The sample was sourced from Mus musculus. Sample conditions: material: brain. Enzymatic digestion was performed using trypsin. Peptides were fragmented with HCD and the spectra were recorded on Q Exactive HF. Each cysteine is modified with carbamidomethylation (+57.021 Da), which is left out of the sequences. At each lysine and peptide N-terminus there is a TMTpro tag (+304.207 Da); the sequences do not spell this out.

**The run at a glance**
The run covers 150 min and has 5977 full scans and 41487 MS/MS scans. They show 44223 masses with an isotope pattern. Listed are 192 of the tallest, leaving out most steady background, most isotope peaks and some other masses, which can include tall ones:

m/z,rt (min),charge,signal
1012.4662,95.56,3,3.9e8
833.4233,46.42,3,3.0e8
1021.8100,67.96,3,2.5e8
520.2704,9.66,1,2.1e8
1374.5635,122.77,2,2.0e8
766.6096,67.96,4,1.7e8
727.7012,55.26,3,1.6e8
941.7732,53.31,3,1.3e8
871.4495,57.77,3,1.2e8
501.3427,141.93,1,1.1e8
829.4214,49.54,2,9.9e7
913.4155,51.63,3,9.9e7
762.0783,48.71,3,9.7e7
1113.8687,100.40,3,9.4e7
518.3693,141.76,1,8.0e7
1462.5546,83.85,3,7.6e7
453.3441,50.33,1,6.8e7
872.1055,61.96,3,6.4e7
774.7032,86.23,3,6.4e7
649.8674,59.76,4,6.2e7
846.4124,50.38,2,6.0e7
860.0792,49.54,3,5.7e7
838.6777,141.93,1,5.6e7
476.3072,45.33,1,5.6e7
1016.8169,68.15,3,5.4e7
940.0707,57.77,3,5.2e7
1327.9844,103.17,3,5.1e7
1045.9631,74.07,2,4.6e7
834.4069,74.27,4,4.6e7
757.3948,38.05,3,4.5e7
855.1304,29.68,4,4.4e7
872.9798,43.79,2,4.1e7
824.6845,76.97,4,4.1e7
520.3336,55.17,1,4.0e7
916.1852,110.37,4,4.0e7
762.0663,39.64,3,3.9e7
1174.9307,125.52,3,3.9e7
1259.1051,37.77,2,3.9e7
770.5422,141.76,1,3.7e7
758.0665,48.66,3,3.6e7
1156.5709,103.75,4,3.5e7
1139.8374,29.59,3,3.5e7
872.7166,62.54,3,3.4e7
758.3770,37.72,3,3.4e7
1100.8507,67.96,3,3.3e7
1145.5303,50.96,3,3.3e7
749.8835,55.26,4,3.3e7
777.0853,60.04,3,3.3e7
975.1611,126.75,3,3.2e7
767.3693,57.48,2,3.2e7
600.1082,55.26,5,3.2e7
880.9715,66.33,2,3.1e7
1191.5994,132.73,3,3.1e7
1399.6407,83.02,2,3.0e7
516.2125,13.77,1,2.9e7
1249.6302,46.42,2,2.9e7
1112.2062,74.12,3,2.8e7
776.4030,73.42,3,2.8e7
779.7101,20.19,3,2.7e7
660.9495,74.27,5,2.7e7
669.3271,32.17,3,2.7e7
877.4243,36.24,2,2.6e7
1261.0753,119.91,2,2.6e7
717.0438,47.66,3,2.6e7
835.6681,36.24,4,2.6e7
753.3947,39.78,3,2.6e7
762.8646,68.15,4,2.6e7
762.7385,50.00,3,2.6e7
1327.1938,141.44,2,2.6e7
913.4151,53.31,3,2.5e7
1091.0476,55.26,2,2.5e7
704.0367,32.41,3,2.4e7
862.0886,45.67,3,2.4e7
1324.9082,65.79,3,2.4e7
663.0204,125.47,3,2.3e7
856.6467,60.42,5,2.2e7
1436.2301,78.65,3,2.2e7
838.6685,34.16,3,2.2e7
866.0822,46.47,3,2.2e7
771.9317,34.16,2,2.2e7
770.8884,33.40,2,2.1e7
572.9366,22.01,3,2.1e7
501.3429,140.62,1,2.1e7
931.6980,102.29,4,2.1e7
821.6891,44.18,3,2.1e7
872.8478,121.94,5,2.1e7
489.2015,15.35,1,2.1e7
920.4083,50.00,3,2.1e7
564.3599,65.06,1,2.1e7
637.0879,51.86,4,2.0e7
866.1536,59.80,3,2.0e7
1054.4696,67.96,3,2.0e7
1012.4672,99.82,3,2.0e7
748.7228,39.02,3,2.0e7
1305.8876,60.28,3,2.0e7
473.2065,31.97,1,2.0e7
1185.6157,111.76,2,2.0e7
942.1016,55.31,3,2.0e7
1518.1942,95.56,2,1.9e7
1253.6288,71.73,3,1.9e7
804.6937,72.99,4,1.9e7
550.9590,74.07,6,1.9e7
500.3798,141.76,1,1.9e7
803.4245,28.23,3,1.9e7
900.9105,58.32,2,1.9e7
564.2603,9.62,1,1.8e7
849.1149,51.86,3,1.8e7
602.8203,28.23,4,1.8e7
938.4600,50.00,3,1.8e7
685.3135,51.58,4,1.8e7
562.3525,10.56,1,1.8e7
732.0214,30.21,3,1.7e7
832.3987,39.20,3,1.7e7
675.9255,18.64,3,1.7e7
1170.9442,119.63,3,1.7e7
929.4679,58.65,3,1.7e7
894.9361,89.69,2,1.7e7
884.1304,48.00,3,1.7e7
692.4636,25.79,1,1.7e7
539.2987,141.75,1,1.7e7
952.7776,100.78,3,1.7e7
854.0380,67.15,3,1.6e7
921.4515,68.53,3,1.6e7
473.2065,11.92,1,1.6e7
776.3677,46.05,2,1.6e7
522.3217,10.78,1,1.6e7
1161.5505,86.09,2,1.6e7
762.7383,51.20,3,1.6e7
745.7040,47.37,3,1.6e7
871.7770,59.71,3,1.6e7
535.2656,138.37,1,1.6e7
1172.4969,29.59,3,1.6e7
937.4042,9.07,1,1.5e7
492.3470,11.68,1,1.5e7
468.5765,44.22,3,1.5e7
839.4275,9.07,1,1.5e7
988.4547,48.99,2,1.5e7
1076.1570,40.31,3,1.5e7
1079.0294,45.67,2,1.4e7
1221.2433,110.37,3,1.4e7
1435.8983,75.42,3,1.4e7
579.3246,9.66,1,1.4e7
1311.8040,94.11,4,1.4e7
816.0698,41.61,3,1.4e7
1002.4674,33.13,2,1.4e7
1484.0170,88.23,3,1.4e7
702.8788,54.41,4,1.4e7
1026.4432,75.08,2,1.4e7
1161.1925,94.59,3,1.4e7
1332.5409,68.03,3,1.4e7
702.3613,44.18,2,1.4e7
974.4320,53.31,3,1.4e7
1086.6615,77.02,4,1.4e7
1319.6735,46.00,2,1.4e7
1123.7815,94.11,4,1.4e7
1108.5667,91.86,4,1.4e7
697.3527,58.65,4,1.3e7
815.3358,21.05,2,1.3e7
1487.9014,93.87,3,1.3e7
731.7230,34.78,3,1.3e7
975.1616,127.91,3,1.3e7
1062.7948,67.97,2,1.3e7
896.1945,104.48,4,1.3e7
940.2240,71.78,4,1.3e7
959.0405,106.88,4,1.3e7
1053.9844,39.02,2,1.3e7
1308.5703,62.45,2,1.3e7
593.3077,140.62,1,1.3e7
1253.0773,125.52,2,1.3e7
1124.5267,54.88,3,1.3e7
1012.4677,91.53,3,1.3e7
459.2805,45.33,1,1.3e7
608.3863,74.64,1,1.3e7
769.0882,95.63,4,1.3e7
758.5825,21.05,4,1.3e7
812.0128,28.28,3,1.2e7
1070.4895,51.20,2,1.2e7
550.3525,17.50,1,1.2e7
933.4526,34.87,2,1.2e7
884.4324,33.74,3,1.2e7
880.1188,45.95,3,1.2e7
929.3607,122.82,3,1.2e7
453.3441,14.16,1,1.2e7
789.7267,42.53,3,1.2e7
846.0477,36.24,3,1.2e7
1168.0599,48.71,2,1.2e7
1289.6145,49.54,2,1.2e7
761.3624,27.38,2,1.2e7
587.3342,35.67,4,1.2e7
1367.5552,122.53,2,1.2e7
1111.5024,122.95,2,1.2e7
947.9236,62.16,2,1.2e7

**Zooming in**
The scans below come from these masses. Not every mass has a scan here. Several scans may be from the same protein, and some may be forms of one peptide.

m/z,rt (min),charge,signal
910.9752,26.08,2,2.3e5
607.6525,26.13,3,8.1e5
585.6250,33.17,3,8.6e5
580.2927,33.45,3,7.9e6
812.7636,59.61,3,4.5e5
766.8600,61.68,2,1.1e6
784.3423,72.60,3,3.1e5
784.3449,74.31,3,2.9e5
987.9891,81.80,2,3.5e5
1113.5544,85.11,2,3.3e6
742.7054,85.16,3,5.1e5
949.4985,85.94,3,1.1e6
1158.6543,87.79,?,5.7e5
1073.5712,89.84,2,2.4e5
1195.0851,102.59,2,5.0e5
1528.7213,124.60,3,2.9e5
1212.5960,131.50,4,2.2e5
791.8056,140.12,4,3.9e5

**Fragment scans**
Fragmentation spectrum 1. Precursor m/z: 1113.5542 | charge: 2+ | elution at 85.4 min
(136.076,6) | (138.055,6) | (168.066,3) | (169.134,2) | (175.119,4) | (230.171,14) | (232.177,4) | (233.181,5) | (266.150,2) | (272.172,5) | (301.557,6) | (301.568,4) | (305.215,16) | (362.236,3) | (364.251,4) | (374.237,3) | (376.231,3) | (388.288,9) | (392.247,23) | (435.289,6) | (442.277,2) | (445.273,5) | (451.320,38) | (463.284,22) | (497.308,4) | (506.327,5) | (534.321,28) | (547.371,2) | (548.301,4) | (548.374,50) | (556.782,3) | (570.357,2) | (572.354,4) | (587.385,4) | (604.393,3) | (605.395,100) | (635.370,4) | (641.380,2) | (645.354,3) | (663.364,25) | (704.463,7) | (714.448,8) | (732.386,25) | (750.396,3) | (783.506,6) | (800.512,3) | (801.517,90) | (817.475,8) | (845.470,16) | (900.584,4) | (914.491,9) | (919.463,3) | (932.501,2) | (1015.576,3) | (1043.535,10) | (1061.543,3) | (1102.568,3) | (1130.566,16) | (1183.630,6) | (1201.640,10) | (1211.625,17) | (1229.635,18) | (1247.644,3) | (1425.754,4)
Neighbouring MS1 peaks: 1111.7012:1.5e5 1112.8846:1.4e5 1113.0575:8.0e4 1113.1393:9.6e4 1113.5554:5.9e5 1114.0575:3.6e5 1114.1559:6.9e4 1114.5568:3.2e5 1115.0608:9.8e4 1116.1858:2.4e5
Peak annotations:
451.320	y1 +K
548.374	y2 +P
605.395	y3 +G
704.463	y4 +V
801.517	y5 +P
900.584	y6 +V
392.247	b1 +S
463.284	b2 +A
534.321	b3 +A
663.364	b4 +E
750.396	b5 +S
587.385	y3-H2O
445.273	b2-H2O
645.354	b4-H2O
732.386	b5-H2O
845.470	b6-H2O
932.501	b7-H3PO4
1061.543	b8-H3PO4
364.251	a1
435.289	a2
506.327	a3
635.370	a4
305.215	whole tag
Possible sequences:
#1 SAAESIS[+79.9663]ES[+79.9663]VPVGPK [favoured]
#2 SAAES[+79.9663]ISES[+79.9663]VPVGPK [outside chance]

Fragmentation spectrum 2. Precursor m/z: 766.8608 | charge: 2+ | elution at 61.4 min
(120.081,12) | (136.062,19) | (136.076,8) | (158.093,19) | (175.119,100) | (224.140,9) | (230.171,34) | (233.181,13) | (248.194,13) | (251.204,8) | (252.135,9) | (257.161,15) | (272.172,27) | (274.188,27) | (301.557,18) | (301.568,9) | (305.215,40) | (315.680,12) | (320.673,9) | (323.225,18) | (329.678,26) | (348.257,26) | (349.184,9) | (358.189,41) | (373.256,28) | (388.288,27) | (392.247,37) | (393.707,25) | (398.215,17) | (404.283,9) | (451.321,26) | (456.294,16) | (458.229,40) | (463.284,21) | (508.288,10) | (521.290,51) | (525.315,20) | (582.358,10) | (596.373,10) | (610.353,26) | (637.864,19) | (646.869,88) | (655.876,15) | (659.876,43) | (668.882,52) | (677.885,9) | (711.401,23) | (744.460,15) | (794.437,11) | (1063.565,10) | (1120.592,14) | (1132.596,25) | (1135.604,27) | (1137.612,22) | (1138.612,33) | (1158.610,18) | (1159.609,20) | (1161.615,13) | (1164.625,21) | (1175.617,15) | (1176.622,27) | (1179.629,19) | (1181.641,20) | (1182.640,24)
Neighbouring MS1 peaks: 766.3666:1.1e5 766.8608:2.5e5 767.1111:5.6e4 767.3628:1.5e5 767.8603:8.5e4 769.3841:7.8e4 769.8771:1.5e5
Peak annotations:
175.119	y1 +R
274.188	y2 +V
373.256	y3 +V
392.247	b1 +S
463.284	b2 +A
610.353	b3 +F
711.401	b4 +T
158.093	y1-NH3
257.161	y2-NH3
456.294	y4-H3PO4
794.437	b5-H2O
582.358	a3
120.081	imm F
305.215	whole tag
Possible sequences:
#1 SAFTTS[+79.9663]T[+79.9663]VVR [uncertain]
#2 SAFTT[+79.9663]ST[+79.9663]VVR [uncertain]
#3 SAFTT[+79.9663]S[+79.9663]TVVR [outside chance]

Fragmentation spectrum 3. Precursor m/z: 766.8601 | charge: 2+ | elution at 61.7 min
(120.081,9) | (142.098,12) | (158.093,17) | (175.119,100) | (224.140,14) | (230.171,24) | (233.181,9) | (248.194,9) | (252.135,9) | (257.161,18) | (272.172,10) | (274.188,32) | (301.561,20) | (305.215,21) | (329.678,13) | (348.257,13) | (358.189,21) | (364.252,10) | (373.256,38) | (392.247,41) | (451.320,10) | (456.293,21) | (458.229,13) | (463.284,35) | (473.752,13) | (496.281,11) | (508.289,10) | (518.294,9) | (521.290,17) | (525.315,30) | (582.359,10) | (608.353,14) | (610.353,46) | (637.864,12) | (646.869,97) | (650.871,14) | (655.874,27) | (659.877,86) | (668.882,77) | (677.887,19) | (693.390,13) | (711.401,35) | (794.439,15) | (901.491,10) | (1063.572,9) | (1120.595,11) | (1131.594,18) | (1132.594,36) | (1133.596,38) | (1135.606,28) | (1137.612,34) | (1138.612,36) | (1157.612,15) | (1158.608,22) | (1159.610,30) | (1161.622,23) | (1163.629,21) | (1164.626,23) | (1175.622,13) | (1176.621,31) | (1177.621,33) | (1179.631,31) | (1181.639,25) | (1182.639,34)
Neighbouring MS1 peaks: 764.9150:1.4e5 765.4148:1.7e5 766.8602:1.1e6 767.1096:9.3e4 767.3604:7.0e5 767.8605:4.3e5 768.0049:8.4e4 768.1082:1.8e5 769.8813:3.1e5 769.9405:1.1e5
Peak annotations:
175.119	y1 +R
274.188	y2 +V
373.256	y3 +V
392.247	b1 +S
463.284	b2 +A
610.353	b3 +F
711.401	b4 +T
158.093	y1-NH3
257.161	y2-NH3
456.293	y4-H3PO4
693.390	b4-H2O
794.439	b5-H2O
364.252	a1
582.359	a3
120.081	imm F
305.215	whole tag
Possible sequences:
#1 SAFTTS[+79.9663]T[+79.9663]VVR [uncertain]
#2 SAFTT[+79.9663]ST[+79.9663]VVR [outside chance]

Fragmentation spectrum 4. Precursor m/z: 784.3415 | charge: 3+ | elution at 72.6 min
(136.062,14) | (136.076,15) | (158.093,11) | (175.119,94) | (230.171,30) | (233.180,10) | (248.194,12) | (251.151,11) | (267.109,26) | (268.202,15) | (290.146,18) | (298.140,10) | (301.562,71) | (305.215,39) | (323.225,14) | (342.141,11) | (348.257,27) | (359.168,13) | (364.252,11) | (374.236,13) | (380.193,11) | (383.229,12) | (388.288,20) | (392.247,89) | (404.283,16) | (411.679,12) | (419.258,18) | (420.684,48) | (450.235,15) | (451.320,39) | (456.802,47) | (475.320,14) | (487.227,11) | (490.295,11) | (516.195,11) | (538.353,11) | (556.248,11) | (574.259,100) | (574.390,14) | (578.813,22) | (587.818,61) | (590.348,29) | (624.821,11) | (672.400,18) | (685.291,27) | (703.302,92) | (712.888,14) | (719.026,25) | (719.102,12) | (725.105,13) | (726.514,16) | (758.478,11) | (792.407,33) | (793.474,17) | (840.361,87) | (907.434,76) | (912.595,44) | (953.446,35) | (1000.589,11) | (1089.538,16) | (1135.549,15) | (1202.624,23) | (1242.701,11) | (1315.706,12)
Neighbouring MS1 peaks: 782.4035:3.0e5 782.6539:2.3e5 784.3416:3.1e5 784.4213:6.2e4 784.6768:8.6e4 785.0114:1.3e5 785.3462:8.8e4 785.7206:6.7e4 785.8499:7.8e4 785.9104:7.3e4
Peak annotations:
175.119	y1 +R
290.146	y2 +D
392.247	b1 +S
590.348	b3 +PT
792.407	b5 +SD
907.434	b6 +D
158.093	y1-NH3
359.168	y3-H3PO4
487.227	y4-H3PO4
574.259	y5-H3PO4
703.302	y6-H3PO4
840.361	y7-H3PO4
420.684	y7-H3PO4 2+
953.446	y8-H3PO4
1089.538	b8-H3PO4
1202.624	b9-H3PO4
1315.706	b10-H3PO4
364.252	a1
251.151	internal LH
267.109	internal HE
380.193	internal LHE
516.195	internal PTSDD
305.215	whole tag
Possible sequences:
#1 SPTSDDIS[+79.9663]LLHESQS[+79.9663]DR [probable]

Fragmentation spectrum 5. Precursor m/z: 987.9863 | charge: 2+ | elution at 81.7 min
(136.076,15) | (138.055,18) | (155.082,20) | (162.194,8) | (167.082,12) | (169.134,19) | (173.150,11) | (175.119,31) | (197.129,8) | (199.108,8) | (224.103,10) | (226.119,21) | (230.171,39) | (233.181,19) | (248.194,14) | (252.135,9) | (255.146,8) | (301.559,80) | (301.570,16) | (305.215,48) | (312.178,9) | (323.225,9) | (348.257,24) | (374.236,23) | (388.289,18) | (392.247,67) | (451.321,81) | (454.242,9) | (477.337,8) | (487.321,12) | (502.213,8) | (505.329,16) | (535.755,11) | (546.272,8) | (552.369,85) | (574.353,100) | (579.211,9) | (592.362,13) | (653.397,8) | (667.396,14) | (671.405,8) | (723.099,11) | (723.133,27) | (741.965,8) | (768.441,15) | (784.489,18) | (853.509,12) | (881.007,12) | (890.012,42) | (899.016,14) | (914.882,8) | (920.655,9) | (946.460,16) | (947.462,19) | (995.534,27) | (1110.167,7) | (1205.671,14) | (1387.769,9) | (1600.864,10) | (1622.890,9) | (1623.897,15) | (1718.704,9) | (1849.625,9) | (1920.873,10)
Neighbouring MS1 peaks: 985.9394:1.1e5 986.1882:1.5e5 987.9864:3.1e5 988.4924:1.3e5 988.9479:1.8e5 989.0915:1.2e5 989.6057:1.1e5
Peak annotations:
451.321	y1 +K
552.369	y2 +T
667.396	y3 +D
768.441	y4 +T
392.247	b1 +S
505.329	b2 +L
995.534	y7-H3PO4
1205.671	y9-H3PO4
487.321	b2-H2O
574.353	b3-H3PO4
671.405	b4-H3PO4
784.489	b5-H3PO4
477.337	a2
305.215	whole tag
Possible sequences:
#1 SLS[+79.9663]PLS[+79.9663]GTTDTK [favoured]
#2 SLS[+79.9663]PLSGT[+79.9663]TDTK [outside chance]

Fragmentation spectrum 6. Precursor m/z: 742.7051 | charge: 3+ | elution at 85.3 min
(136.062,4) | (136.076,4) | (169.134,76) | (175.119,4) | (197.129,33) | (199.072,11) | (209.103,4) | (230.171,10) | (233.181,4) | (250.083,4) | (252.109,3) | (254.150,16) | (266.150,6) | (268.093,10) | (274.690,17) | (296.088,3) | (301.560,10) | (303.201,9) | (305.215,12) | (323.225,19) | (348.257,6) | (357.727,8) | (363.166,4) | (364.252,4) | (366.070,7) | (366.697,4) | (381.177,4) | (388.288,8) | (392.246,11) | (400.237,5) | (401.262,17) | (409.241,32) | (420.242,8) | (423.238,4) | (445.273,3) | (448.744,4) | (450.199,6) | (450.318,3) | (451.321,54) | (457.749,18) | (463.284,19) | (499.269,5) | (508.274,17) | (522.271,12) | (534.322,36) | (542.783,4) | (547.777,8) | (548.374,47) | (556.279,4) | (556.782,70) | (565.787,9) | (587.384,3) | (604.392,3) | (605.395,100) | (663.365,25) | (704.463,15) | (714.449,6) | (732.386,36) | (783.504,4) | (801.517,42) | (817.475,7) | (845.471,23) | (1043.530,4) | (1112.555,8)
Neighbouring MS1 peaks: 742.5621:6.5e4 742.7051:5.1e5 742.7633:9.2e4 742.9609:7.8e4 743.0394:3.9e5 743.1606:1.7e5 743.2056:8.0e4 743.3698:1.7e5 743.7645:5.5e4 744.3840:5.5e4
Peak annotations:
451.321	y1 +K
548.374	y2 +P
274.690	y2 2+
605.395	y3 +G
303.201	y3 2+
704.463	y4 +V
801.517	y5 +P
401.262	y5 2+
392.246	b1 +S
463.284	b2 +A
534.322	b3 +A
663.365	b4 +E
587.384	y3-H2O
445.273	b2-H2O
732.386	b5-H3PO4
845.471	b6-H3PO4
364.252	a1
169.134	internal VP-CO
197.129	internal VP
254.150	internal PVG
305.215	whole tag
Possible sequences:
#1 SAAES[+79.9663]ISES[+79.9663]VPVGPK [uncertain]
#2 SAAES[+79.9663]IS[+79.9663]ESVPVGPK [uncertain]

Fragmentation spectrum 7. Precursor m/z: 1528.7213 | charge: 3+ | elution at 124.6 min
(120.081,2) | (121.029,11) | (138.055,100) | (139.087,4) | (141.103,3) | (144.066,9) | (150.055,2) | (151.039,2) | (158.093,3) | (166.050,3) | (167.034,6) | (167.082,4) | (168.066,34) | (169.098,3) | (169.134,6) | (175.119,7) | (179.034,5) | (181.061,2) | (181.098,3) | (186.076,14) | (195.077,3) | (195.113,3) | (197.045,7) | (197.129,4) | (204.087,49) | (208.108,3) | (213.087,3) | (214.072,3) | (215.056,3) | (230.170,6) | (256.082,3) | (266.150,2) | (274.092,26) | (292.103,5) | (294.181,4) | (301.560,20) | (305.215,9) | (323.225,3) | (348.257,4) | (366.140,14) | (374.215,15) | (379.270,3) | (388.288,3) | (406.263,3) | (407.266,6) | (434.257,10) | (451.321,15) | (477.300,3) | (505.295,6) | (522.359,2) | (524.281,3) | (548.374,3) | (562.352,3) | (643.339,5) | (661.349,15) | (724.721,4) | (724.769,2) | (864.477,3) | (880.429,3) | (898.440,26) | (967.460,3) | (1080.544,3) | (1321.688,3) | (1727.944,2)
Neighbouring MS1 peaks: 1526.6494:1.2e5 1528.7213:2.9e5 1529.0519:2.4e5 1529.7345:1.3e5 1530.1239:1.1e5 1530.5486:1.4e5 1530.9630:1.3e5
Peak annotations:
175.119	y1 +R
374.215	y4 +AGA
898.440	y9
434.257	b1 +E
505.295	b2 +A
158.093	y1-NH3
880.429	y9-H2O
967.460	y10-H3PO4
1080.544	y11-H3PO4
1321.688	y13-H3PO4
1727.944	y17-H3PO4
864.477	y17-H3PO4 2+
661.349	b4-H3PO4
406.263	a1
477.300	a2
305.215	whole tag
Possible sequences:
#1 EASS[+79.9663]PPTHIQLQ[+0.9840]EEM[+15.9949]EPVEGPAPPVLIQLS[+79.9663]PPNTDAGAR [outside chance]
#2 EASS[+79.9663]PPTHIQLQEEM[+15.9949]EPVEGPAPPVLIQLS[+79.9663]PPNTDAGAR picked at isotope +1 [outside chance]
#3 EASS[+79.9663]PPTHIQ[+0.9840]LQEEM[+15.9949]EPVEGPAPPVLIQLS[+79.9663]PPNTDAGAR [outside chance]
#4 EAS[+79.9663]SPPTHIQLQEEM[+15.9949]EPVEGPAPPVLIQLS[+79.9663]PPNTDAGAR picked at isotope +1 [outside chance]

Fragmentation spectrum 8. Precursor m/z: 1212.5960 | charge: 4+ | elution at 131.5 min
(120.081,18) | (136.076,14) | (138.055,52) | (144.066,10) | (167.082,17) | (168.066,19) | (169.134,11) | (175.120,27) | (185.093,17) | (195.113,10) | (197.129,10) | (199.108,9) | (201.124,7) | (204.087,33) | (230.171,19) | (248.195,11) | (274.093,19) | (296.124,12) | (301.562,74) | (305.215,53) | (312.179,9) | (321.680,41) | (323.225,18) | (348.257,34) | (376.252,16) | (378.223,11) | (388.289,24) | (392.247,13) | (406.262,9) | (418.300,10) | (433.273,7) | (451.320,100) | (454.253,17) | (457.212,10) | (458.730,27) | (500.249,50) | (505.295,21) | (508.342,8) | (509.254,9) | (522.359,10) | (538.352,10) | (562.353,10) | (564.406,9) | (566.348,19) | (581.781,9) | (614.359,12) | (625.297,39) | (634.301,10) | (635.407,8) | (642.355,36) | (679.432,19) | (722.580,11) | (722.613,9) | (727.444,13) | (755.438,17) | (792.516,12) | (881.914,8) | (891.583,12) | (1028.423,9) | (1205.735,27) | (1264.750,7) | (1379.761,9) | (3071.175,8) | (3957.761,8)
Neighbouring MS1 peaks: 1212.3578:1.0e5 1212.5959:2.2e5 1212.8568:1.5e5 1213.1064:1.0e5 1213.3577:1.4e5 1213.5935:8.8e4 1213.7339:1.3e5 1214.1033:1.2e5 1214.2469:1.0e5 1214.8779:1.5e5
Peak annotations:
451.320	y1 +K
566.348	y2 +D
679.432	y3 +I
792.516	y4 +I
891.583	y5 +V
1264.750	y8 +PFE
376.252	b1 +A
505.295	b2 +E
642.355	b3 +H
321.680	b3 2+
755.438	b4 +I
378.223	b4 2+
348.257	a1
614.359	a3
727.444	a4
120.081	imm F
136.076	imm Y
305.215	whole tag
Possible sequences:
#1 AEHICTYSLS[+79.9663]PSELPVASVEKDS[+79.9663]PESPFEVIIDK picked at isotope +1 [outside chance]
#2 AEHICTY[+79.9663]SLS[+79.9663]PSELPVASVEKDSPESPFEVIIDK picked at isotope +1 [outside chance]
#3 AEHICTYSLS[+79.9663]PSELPVASVEKDSPES[+79.9663]PFEVIIDK picked at isotope +1 [outside chance]
#4 AEHICT[+79.9663]YSLS[+79.9663]PSELPVASVEKDSPESPFEVIIDK picked at isotope +1 [outside chance]

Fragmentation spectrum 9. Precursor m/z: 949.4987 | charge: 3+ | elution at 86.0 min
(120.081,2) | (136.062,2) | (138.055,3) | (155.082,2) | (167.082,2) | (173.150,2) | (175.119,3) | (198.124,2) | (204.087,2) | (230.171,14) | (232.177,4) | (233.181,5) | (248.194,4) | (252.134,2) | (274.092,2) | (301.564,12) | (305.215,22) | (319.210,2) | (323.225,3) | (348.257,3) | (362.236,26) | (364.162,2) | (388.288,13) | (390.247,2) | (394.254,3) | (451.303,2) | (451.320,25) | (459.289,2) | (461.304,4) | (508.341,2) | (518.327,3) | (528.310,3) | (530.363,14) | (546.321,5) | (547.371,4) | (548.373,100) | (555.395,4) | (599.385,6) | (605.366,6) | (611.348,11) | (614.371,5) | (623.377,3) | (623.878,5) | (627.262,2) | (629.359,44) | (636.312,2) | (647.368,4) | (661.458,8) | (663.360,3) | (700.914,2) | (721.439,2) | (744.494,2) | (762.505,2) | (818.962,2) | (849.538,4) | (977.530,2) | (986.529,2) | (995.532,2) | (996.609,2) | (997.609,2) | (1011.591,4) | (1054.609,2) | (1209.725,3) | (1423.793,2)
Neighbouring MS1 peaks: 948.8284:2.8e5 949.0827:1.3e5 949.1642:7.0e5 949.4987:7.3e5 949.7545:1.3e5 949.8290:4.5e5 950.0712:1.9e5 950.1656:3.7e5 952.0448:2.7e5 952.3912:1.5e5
Peak annotations:
451.320	y1 +K
548.373	y2 +P
661.458	y3 +L
762.505	y4 +T
849.538	y5 +S
996.609	y6 +F
362.236	b1 +G
459.289	b2 +P
546.321	b3 +S
647.368	b4 +T
530.363	y2-H2O
744.494	y4-H2O
528.310	b3-H2O
629.359	b4-H2O
623.377	b7-H3PO4 2+
663.360	b7-H2O 2+
518.327	a3
155.082	internal PG
120.081	imm F
305.215	whole tag
623.878	b7-H3PO4 2+ isotope
997.609	y6 isotope
Possible sequences:
#1 GPSTPKS[+79.9663]PGAS[+79.9663]NFSTLPK picked at isotope +1 [favoured]
#2 GPST[+79.9663]PKS[+79.9663]PGASNFSTLPK picked at isotope +1 [outside chance]

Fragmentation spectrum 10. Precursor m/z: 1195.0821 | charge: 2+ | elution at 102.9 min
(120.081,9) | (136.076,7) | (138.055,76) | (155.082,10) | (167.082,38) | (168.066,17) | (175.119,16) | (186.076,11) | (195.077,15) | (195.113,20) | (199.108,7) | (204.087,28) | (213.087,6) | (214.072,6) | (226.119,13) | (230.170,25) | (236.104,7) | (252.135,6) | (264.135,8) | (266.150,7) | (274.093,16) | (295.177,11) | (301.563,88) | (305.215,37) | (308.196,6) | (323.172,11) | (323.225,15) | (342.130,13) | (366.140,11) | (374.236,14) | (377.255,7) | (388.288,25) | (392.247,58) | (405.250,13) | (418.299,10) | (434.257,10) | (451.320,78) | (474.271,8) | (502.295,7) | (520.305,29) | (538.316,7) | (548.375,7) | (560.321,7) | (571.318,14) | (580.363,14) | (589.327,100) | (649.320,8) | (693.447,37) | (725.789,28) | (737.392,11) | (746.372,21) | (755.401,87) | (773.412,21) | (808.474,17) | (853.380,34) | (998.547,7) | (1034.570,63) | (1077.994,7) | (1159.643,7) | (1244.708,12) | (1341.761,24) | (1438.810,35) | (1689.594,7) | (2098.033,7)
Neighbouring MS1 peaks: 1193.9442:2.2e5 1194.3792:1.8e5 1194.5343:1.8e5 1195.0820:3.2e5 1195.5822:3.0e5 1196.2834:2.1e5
Peak annotations:
451.320	y1 +K
580.363	y2 +E
693.447	y3 +L
808.474	y4 +D
1034.570	y6 +PE
1244.708	y8 +PL
1341.761	y9 +P
1438.810	y10 +P
392.247	b1 +S
520.305	b2 +Q
502.295	b2-H2O
589.327	b3-H3PO4
853.380	b5-H3PO4
308.196	internal PPL
342.130	internal PED
405.250	internal PPPL
649.320	internal PPLPED
305.215	whole tag
Possible sequences:
#1 SQS[+79.9663]PS[+79.9663]PPPLPEDLEK [secure]

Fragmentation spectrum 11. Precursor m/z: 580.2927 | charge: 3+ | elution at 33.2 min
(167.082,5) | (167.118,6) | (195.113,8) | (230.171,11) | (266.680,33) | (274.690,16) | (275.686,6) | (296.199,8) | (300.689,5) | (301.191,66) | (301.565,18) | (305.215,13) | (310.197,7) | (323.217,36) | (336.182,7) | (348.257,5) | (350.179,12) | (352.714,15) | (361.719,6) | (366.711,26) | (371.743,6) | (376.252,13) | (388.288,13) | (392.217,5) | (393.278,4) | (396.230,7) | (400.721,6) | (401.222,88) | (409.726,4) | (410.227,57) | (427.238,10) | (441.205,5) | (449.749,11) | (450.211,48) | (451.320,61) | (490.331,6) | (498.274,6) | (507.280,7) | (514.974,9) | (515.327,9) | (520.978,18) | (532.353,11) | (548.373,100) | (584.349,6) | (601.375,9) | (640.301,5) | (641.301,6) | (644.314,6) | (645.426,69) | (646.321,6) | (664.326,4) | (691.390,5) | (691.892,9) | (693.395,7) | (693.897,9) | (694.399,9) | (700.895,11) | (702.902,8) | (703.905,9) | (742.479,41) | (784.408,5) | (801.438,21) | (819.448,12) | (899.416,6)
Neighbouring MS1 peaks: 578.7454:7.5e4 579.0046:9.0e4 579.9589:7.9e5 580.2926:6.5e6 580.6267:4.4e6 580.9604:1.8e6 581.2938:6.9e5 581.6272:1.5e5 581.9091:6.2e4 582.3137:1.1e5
Peak annotations:
451.320	y1 +K
548.373	y2 +P
274.690	y2 2+
645.426	y3 +P
323.217	y3 2+
742.479	y4 +P
371.743	y4 2+
376.252	b1 +A
532.353	b2 +R
266.680	b2 2+
350.179	b3 2+ +S[+79.9663]
515.327	b2-NH3
601.375	b3-H3PO4
301.191	b3-H3PO4 2+
366.711	b4-H3PO4 2+
899.416	b5-H3PO4
450.211	b5-H3PO4 2+
348.257	a1
167.118	internal PP-CO
195.113	internal PP
305.215	whole tag
Possible sequences:
#1 ARS[+79.9663]MS[+79.9663]PPPK [secure]

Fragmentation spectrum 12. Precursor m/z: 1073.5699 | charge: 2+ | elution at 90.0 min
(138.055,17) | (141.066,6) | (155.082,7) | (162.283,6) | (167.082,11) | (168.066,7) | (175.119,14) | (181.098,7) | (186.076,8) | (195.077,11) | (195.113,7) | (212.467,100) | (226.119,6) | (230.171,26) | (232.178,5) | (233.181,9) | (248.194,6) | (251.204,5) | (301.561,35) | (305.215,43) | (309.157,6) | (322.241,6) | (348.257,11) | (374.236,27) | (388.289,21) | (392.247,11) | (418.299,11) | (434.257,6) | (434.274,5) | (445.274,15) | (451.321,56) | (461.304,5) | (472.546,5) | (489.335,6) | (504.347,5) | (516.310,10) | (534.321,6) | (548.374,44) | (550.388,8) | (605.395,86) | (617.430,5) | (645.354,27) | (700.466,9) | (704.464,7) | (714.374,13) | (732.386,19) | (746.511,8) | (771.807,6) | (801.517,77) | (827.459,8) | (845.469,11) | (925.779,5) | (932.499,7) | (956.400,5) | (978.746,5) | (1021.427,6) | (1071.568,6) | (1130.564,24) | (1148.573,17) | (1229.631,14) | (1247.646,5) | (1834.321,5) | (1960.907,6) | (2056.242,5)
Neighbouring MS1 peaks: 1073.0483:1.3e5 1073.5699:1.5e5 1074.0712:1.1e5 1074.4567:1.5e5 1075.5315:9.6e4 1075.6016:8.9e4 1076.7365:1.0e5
Peak annotations:
451.321	y1 +K
548.374	y2 +P
605.395	y3 +G
704.464	y4 +V
801.517	y5 +P
445.274	b2-H3PO4
516.310	b3-H3PO4
645.354	b4-H3PO4
732.386	b5-H3PO4
845.469	b6-H3PO4
932.499	b7-H3PO4
1148.573	b9-H3PO4
1247.646	b10-H3PO4
305.215	whole tag
Possible sequences:
#1 S[+79.9663]AAESISESVPVGPK [favoured]
#2 SAAES[+79.9663]ISESVPVGPK [outside chance]

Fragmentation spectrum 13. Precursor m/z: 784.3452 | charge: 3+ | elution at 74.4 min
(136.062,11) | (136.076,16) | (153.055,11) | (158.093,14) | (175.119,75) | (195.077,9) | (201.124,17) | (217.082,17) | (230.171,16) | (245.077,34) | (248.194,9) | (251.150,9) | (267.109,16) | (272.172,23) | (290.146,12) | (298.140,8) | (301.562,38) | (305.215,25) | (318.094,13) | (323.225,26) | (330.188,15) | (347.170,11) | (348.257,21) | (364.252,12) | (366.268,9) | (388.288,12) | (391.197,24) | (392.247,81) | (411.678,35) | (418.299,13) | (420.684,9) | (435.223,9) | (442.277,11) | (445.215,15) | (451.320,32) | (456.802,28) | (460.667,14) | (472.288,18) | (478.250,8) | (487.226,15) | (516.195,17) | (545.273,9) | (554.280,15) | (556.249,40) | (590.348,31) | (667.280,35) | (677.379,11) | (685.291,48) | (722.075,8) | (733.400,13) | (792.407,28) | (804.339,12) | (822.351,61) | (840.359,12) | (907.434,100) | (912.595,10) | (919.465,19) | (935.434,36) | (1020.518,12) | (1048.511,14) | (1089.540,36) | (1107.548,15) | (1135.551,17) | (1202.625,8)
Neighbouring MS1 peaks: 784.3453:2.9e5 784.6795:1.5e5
Same precursor as scan 4, but 2 min later. A modification may sit on another residue here, which would move the fragments between the two sites. Recurring here: scan 4's b1, b3, b5, b6, y1 and y2.
Peak annotations:
175.119	y1 +R
290.146	y2 +D
392.247	b1 +S
590.348	b3 +PT
677.379	b4 +S
792.407	b5 +D
907.434	b6 +D
1020.518	b7 +I
1107.548	b8 +S
158.093	y1-NH3
487.226	y4-H3PO4
460.667	y7-H3PO4 2+
1089.540	b8-H2O
1202.625	b9-H2O
364.252	a1
318.094	internal SDD
516.195	internal PTSDD
305.215	whole tag
Possible sequences:
#1 SPTSDDISLLHES[+79.9663]QS[+79.9663]DR [probable]
#2 SPTSDDIS[+79.9663]LLHESQS[+79.9663]DR [outside chance]
#3 SPTSDDIS[+79.9663]LLHES[+79.9663]QSDR [outside chance]

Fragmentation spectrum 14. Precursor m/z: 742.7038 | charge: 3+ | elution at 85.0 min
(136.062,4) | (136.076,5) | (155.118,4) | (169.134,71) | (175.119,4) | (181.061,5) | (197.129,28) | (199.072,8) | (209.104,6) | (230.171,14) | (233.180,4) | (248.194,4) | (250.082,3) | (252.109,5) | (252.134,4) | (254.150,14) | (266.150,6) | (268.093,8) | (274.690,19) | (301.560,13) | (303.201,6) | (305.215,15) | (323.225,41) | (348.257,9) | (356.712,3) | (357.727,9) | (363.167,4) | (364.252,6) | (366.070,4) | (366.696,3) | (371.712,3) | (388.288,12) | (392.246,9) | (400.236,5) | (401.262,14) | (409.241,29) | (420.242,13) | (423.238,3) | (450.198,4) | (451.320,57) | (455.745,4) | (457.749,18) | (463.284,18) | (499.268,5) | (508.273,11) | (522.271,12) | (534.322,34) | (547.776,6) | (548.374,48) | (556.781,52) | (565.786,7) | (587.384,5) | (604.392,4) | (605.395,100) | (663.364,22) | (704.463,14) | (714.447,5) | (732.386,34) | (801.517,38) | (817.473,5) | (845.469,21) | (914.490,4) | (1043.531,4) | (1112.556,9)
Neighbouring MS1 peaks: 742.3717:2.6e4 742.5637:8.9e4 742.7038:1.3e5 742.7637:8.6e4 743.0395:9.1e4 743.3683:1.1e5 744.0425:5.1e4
Peak annotations:
451.320	y1 +K
548.374	y2 +P
274.690	y2 2+
605.395	y3 +G
303.201	y3 2+
704.463	y4 +V
801.517	y5 +P
401.262	y5 2+
392.246	b1 +S
463.284	b2 +A
534.322	b3 +A
663.364	b4 +E
587.384	y3-H2O
732.386	b5-H3PO4
845.469	b6-H3PO4
364.252	a1
169.134	internal VP-CO
197.129	internal VP
254.150	internal PVG
305.215	whole tag
Possible sequences:
#1 SAAES[+79.9663]ISES[+79.9663]VPVGPK [uncertain]
#2 SAAES[+79.9663]IS[+79.9663]ESVPVGPK [uncertain]

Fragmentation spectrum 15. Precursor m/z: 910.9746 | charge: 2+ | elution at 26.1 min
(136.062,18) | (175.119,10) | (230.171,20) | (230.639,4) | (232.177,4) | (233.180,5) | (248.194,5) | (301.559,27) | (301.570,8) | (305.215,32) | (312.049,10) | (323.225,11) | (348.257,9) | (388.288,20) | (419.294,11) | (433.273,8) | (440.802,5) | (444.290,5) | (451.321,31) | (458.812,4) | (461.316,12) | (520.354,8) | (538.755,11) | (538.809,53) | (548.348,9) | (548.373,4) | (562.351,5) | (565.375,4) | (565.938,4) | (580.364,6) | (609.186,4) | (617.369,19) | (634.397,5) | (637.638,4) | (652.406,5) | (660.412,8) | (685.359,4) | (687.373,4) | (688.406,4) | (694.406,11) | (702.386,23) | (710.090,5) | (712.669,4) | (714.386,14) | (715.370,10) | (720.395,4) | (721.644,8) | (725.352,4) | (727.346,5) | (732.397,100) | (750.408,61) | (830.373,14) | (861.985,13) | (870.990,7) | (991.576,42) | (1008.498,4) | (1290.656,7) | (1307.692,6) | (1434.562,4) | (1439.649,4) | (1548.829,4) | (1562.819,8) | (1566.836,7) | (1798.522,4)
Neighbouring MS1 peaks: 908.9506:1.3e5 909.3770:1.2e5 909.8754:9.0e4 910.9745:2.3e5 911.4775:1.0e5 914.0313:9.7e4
Peak annotations:
451.321	y1 +K
580.364	y2 +E
694.406	y3 +N
991.576	y6 +PSL
461.316	b1 +R
548.348	b2 +S
830.373	b4 +S[+79.9663]D
562.351	y2-H2O
617.369	b3-H3PO4
732.397	b4-H3PO4
520.354	a2
861.985	parent-H3PO4 2+
305.215	whole tag
Possible sequences:
#1 RSS[+79.9663]DPSLNEK [probable]

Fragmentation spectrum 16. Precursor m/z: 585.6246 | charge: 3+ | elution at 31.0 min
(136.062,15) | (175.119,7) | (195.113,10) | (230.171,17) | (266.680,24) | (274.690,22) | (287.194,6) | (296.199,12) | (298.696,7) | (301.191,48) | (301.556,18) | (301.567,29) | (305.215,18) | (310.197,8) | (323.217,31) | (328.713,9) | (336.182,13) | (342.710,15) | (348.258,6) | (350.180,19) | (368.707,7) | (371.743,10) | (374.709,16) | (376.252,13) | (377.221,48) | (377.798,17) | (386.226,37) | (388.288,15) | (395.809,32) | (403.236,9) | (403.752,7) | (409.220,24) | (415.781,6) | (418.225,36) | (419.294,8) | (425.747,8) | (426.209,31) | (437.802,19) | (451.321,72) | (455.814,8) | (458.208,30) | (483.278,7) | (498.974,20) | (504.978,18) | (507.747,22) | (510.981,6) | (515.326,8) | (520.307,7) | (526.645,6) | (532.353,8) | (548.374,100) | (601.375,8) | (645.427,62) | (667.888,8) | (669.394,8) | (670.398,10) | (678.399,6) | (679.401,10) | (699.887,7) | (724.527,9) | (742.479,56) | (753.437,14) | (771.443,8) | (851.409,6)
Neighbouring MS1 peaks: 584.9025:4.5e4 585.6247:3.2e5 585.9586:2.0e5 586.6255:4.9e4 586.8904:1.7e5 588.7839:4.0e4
Compared with scan 11, the neutral mass is about 16.00 Da heavier. Recurring here: scan 11's b3 2+, y1, y2, y2 2+, y3, y3 2+, y4 and y4 2+.
Peak annotations:
451.321	y1 +K
548.374	y2 +P
274.690	y2 2+
645.427	y3 +P
323.217	y3 2+
742.479	y4 +P
371.743	y4 2+
376.252	b1 +A
532.353	b2 +R
266.680	b2 2+
350.180	b3 2+ +S[+79.9663]
515.326	b2-NH3
601.375	b3-H3PO4
301.191	b3-H3PO4 2+
374.709	b4-H3PO4 2+
458.208	b5-H3PO4 2+
348.258	a1
195.113	internal PP
305.215	whole tag
Possible sequences:
#1 ARS[+79.9663]M[+15.9949]S[+79.9663]PPPK [secure]

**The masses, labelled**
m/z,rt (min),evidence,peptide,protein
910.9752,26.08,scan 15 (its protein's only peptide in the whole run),RSS[+79.9663]DPSLNEK,Mtmr3 (rests on one peptide)
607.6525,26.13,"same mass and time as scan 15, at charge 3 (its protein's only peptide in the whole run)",RSS[+79.9663]DPSLNEK,Mtmr3 (rests on one peptide)
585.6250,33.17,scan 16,ARS[+79.9663]M[+15.9949]S[+79.9663]PPPK,Srsf6
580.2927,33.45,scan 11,ARS[+79.9663]MS[+79.9663]PPPK,Srsf6
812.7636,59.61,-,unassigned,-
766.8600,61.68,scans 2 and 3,SAFTTS[+79.9663]T[+79.9663]VVR (site uncertain),Grm5
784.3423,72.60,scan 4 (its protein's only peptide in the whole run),SPTSDDIS[+79.9663]LLHESQS[+79.9663]DR,Rnf11 (rests on one peptide)
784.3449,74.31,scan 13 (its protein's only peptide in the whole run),SPTSDDISLLHES[+79.9663]QS[+79.9663]DR (site uncertain),Rnf11 (rests on one peptide)
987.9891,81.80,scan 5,SLS[+79.9663]PLS[+79.9663]GTTDTK (site uncertain),Acin1
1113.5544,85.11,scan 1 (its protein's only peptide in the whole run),SAAESIS[+79.9663]ES[+79.9663]VPVGPK (site uncertain),Usp5 (rests on one peptide)
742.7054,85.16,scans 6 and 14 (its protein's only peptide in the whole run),SAAES[+79.9663]ISES[+79.9663]VPVGPK (site uncertain),Usp5 (rests on one peptide)
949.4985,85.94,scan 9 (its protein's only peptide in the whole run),GPSTPKS[+79.9663]PGAS[+79.9663]NFSTLPK picked at isotope +1 (site uncertain),Usp15 (rests on one peptide)
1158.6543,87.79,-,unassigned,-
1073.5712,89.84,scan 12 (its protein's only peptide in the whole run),S[+79.9663]AAESISESVPVGPK (site uncertain),Usp5 (rests on one peptide)
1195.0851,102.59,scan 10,SQS[+79.9663]PS[+79.9663]PPPLPEDLEK,Acin1
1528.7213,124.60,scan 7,EASS[+79.9663]PPTHIQLQ[+0.9840]EEM[+15.9949]EPVEGPAPPVLIQLS[+79.9663]PPNTDAGAR (modification uncertain),Acin1
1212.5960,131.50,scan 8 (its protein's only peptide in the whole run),AEHICTYSLS[+79.9663]PSELPVASVEKDS[+79.9663]PESPFEVIIDK picked at isotope +1 (only a guess),"Rtn3, if the peptide is right (rests on one peptide)"
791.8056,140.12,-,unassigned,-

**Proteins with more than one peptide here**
- Scans 5, 7 and 10: 3 peptides of Apoptotic chromatin condensation inducer in the nucleus (Acin1, Q9JIX8). These scans cover residues 387-401, 425-463 and 477-488 of its 1338 residues.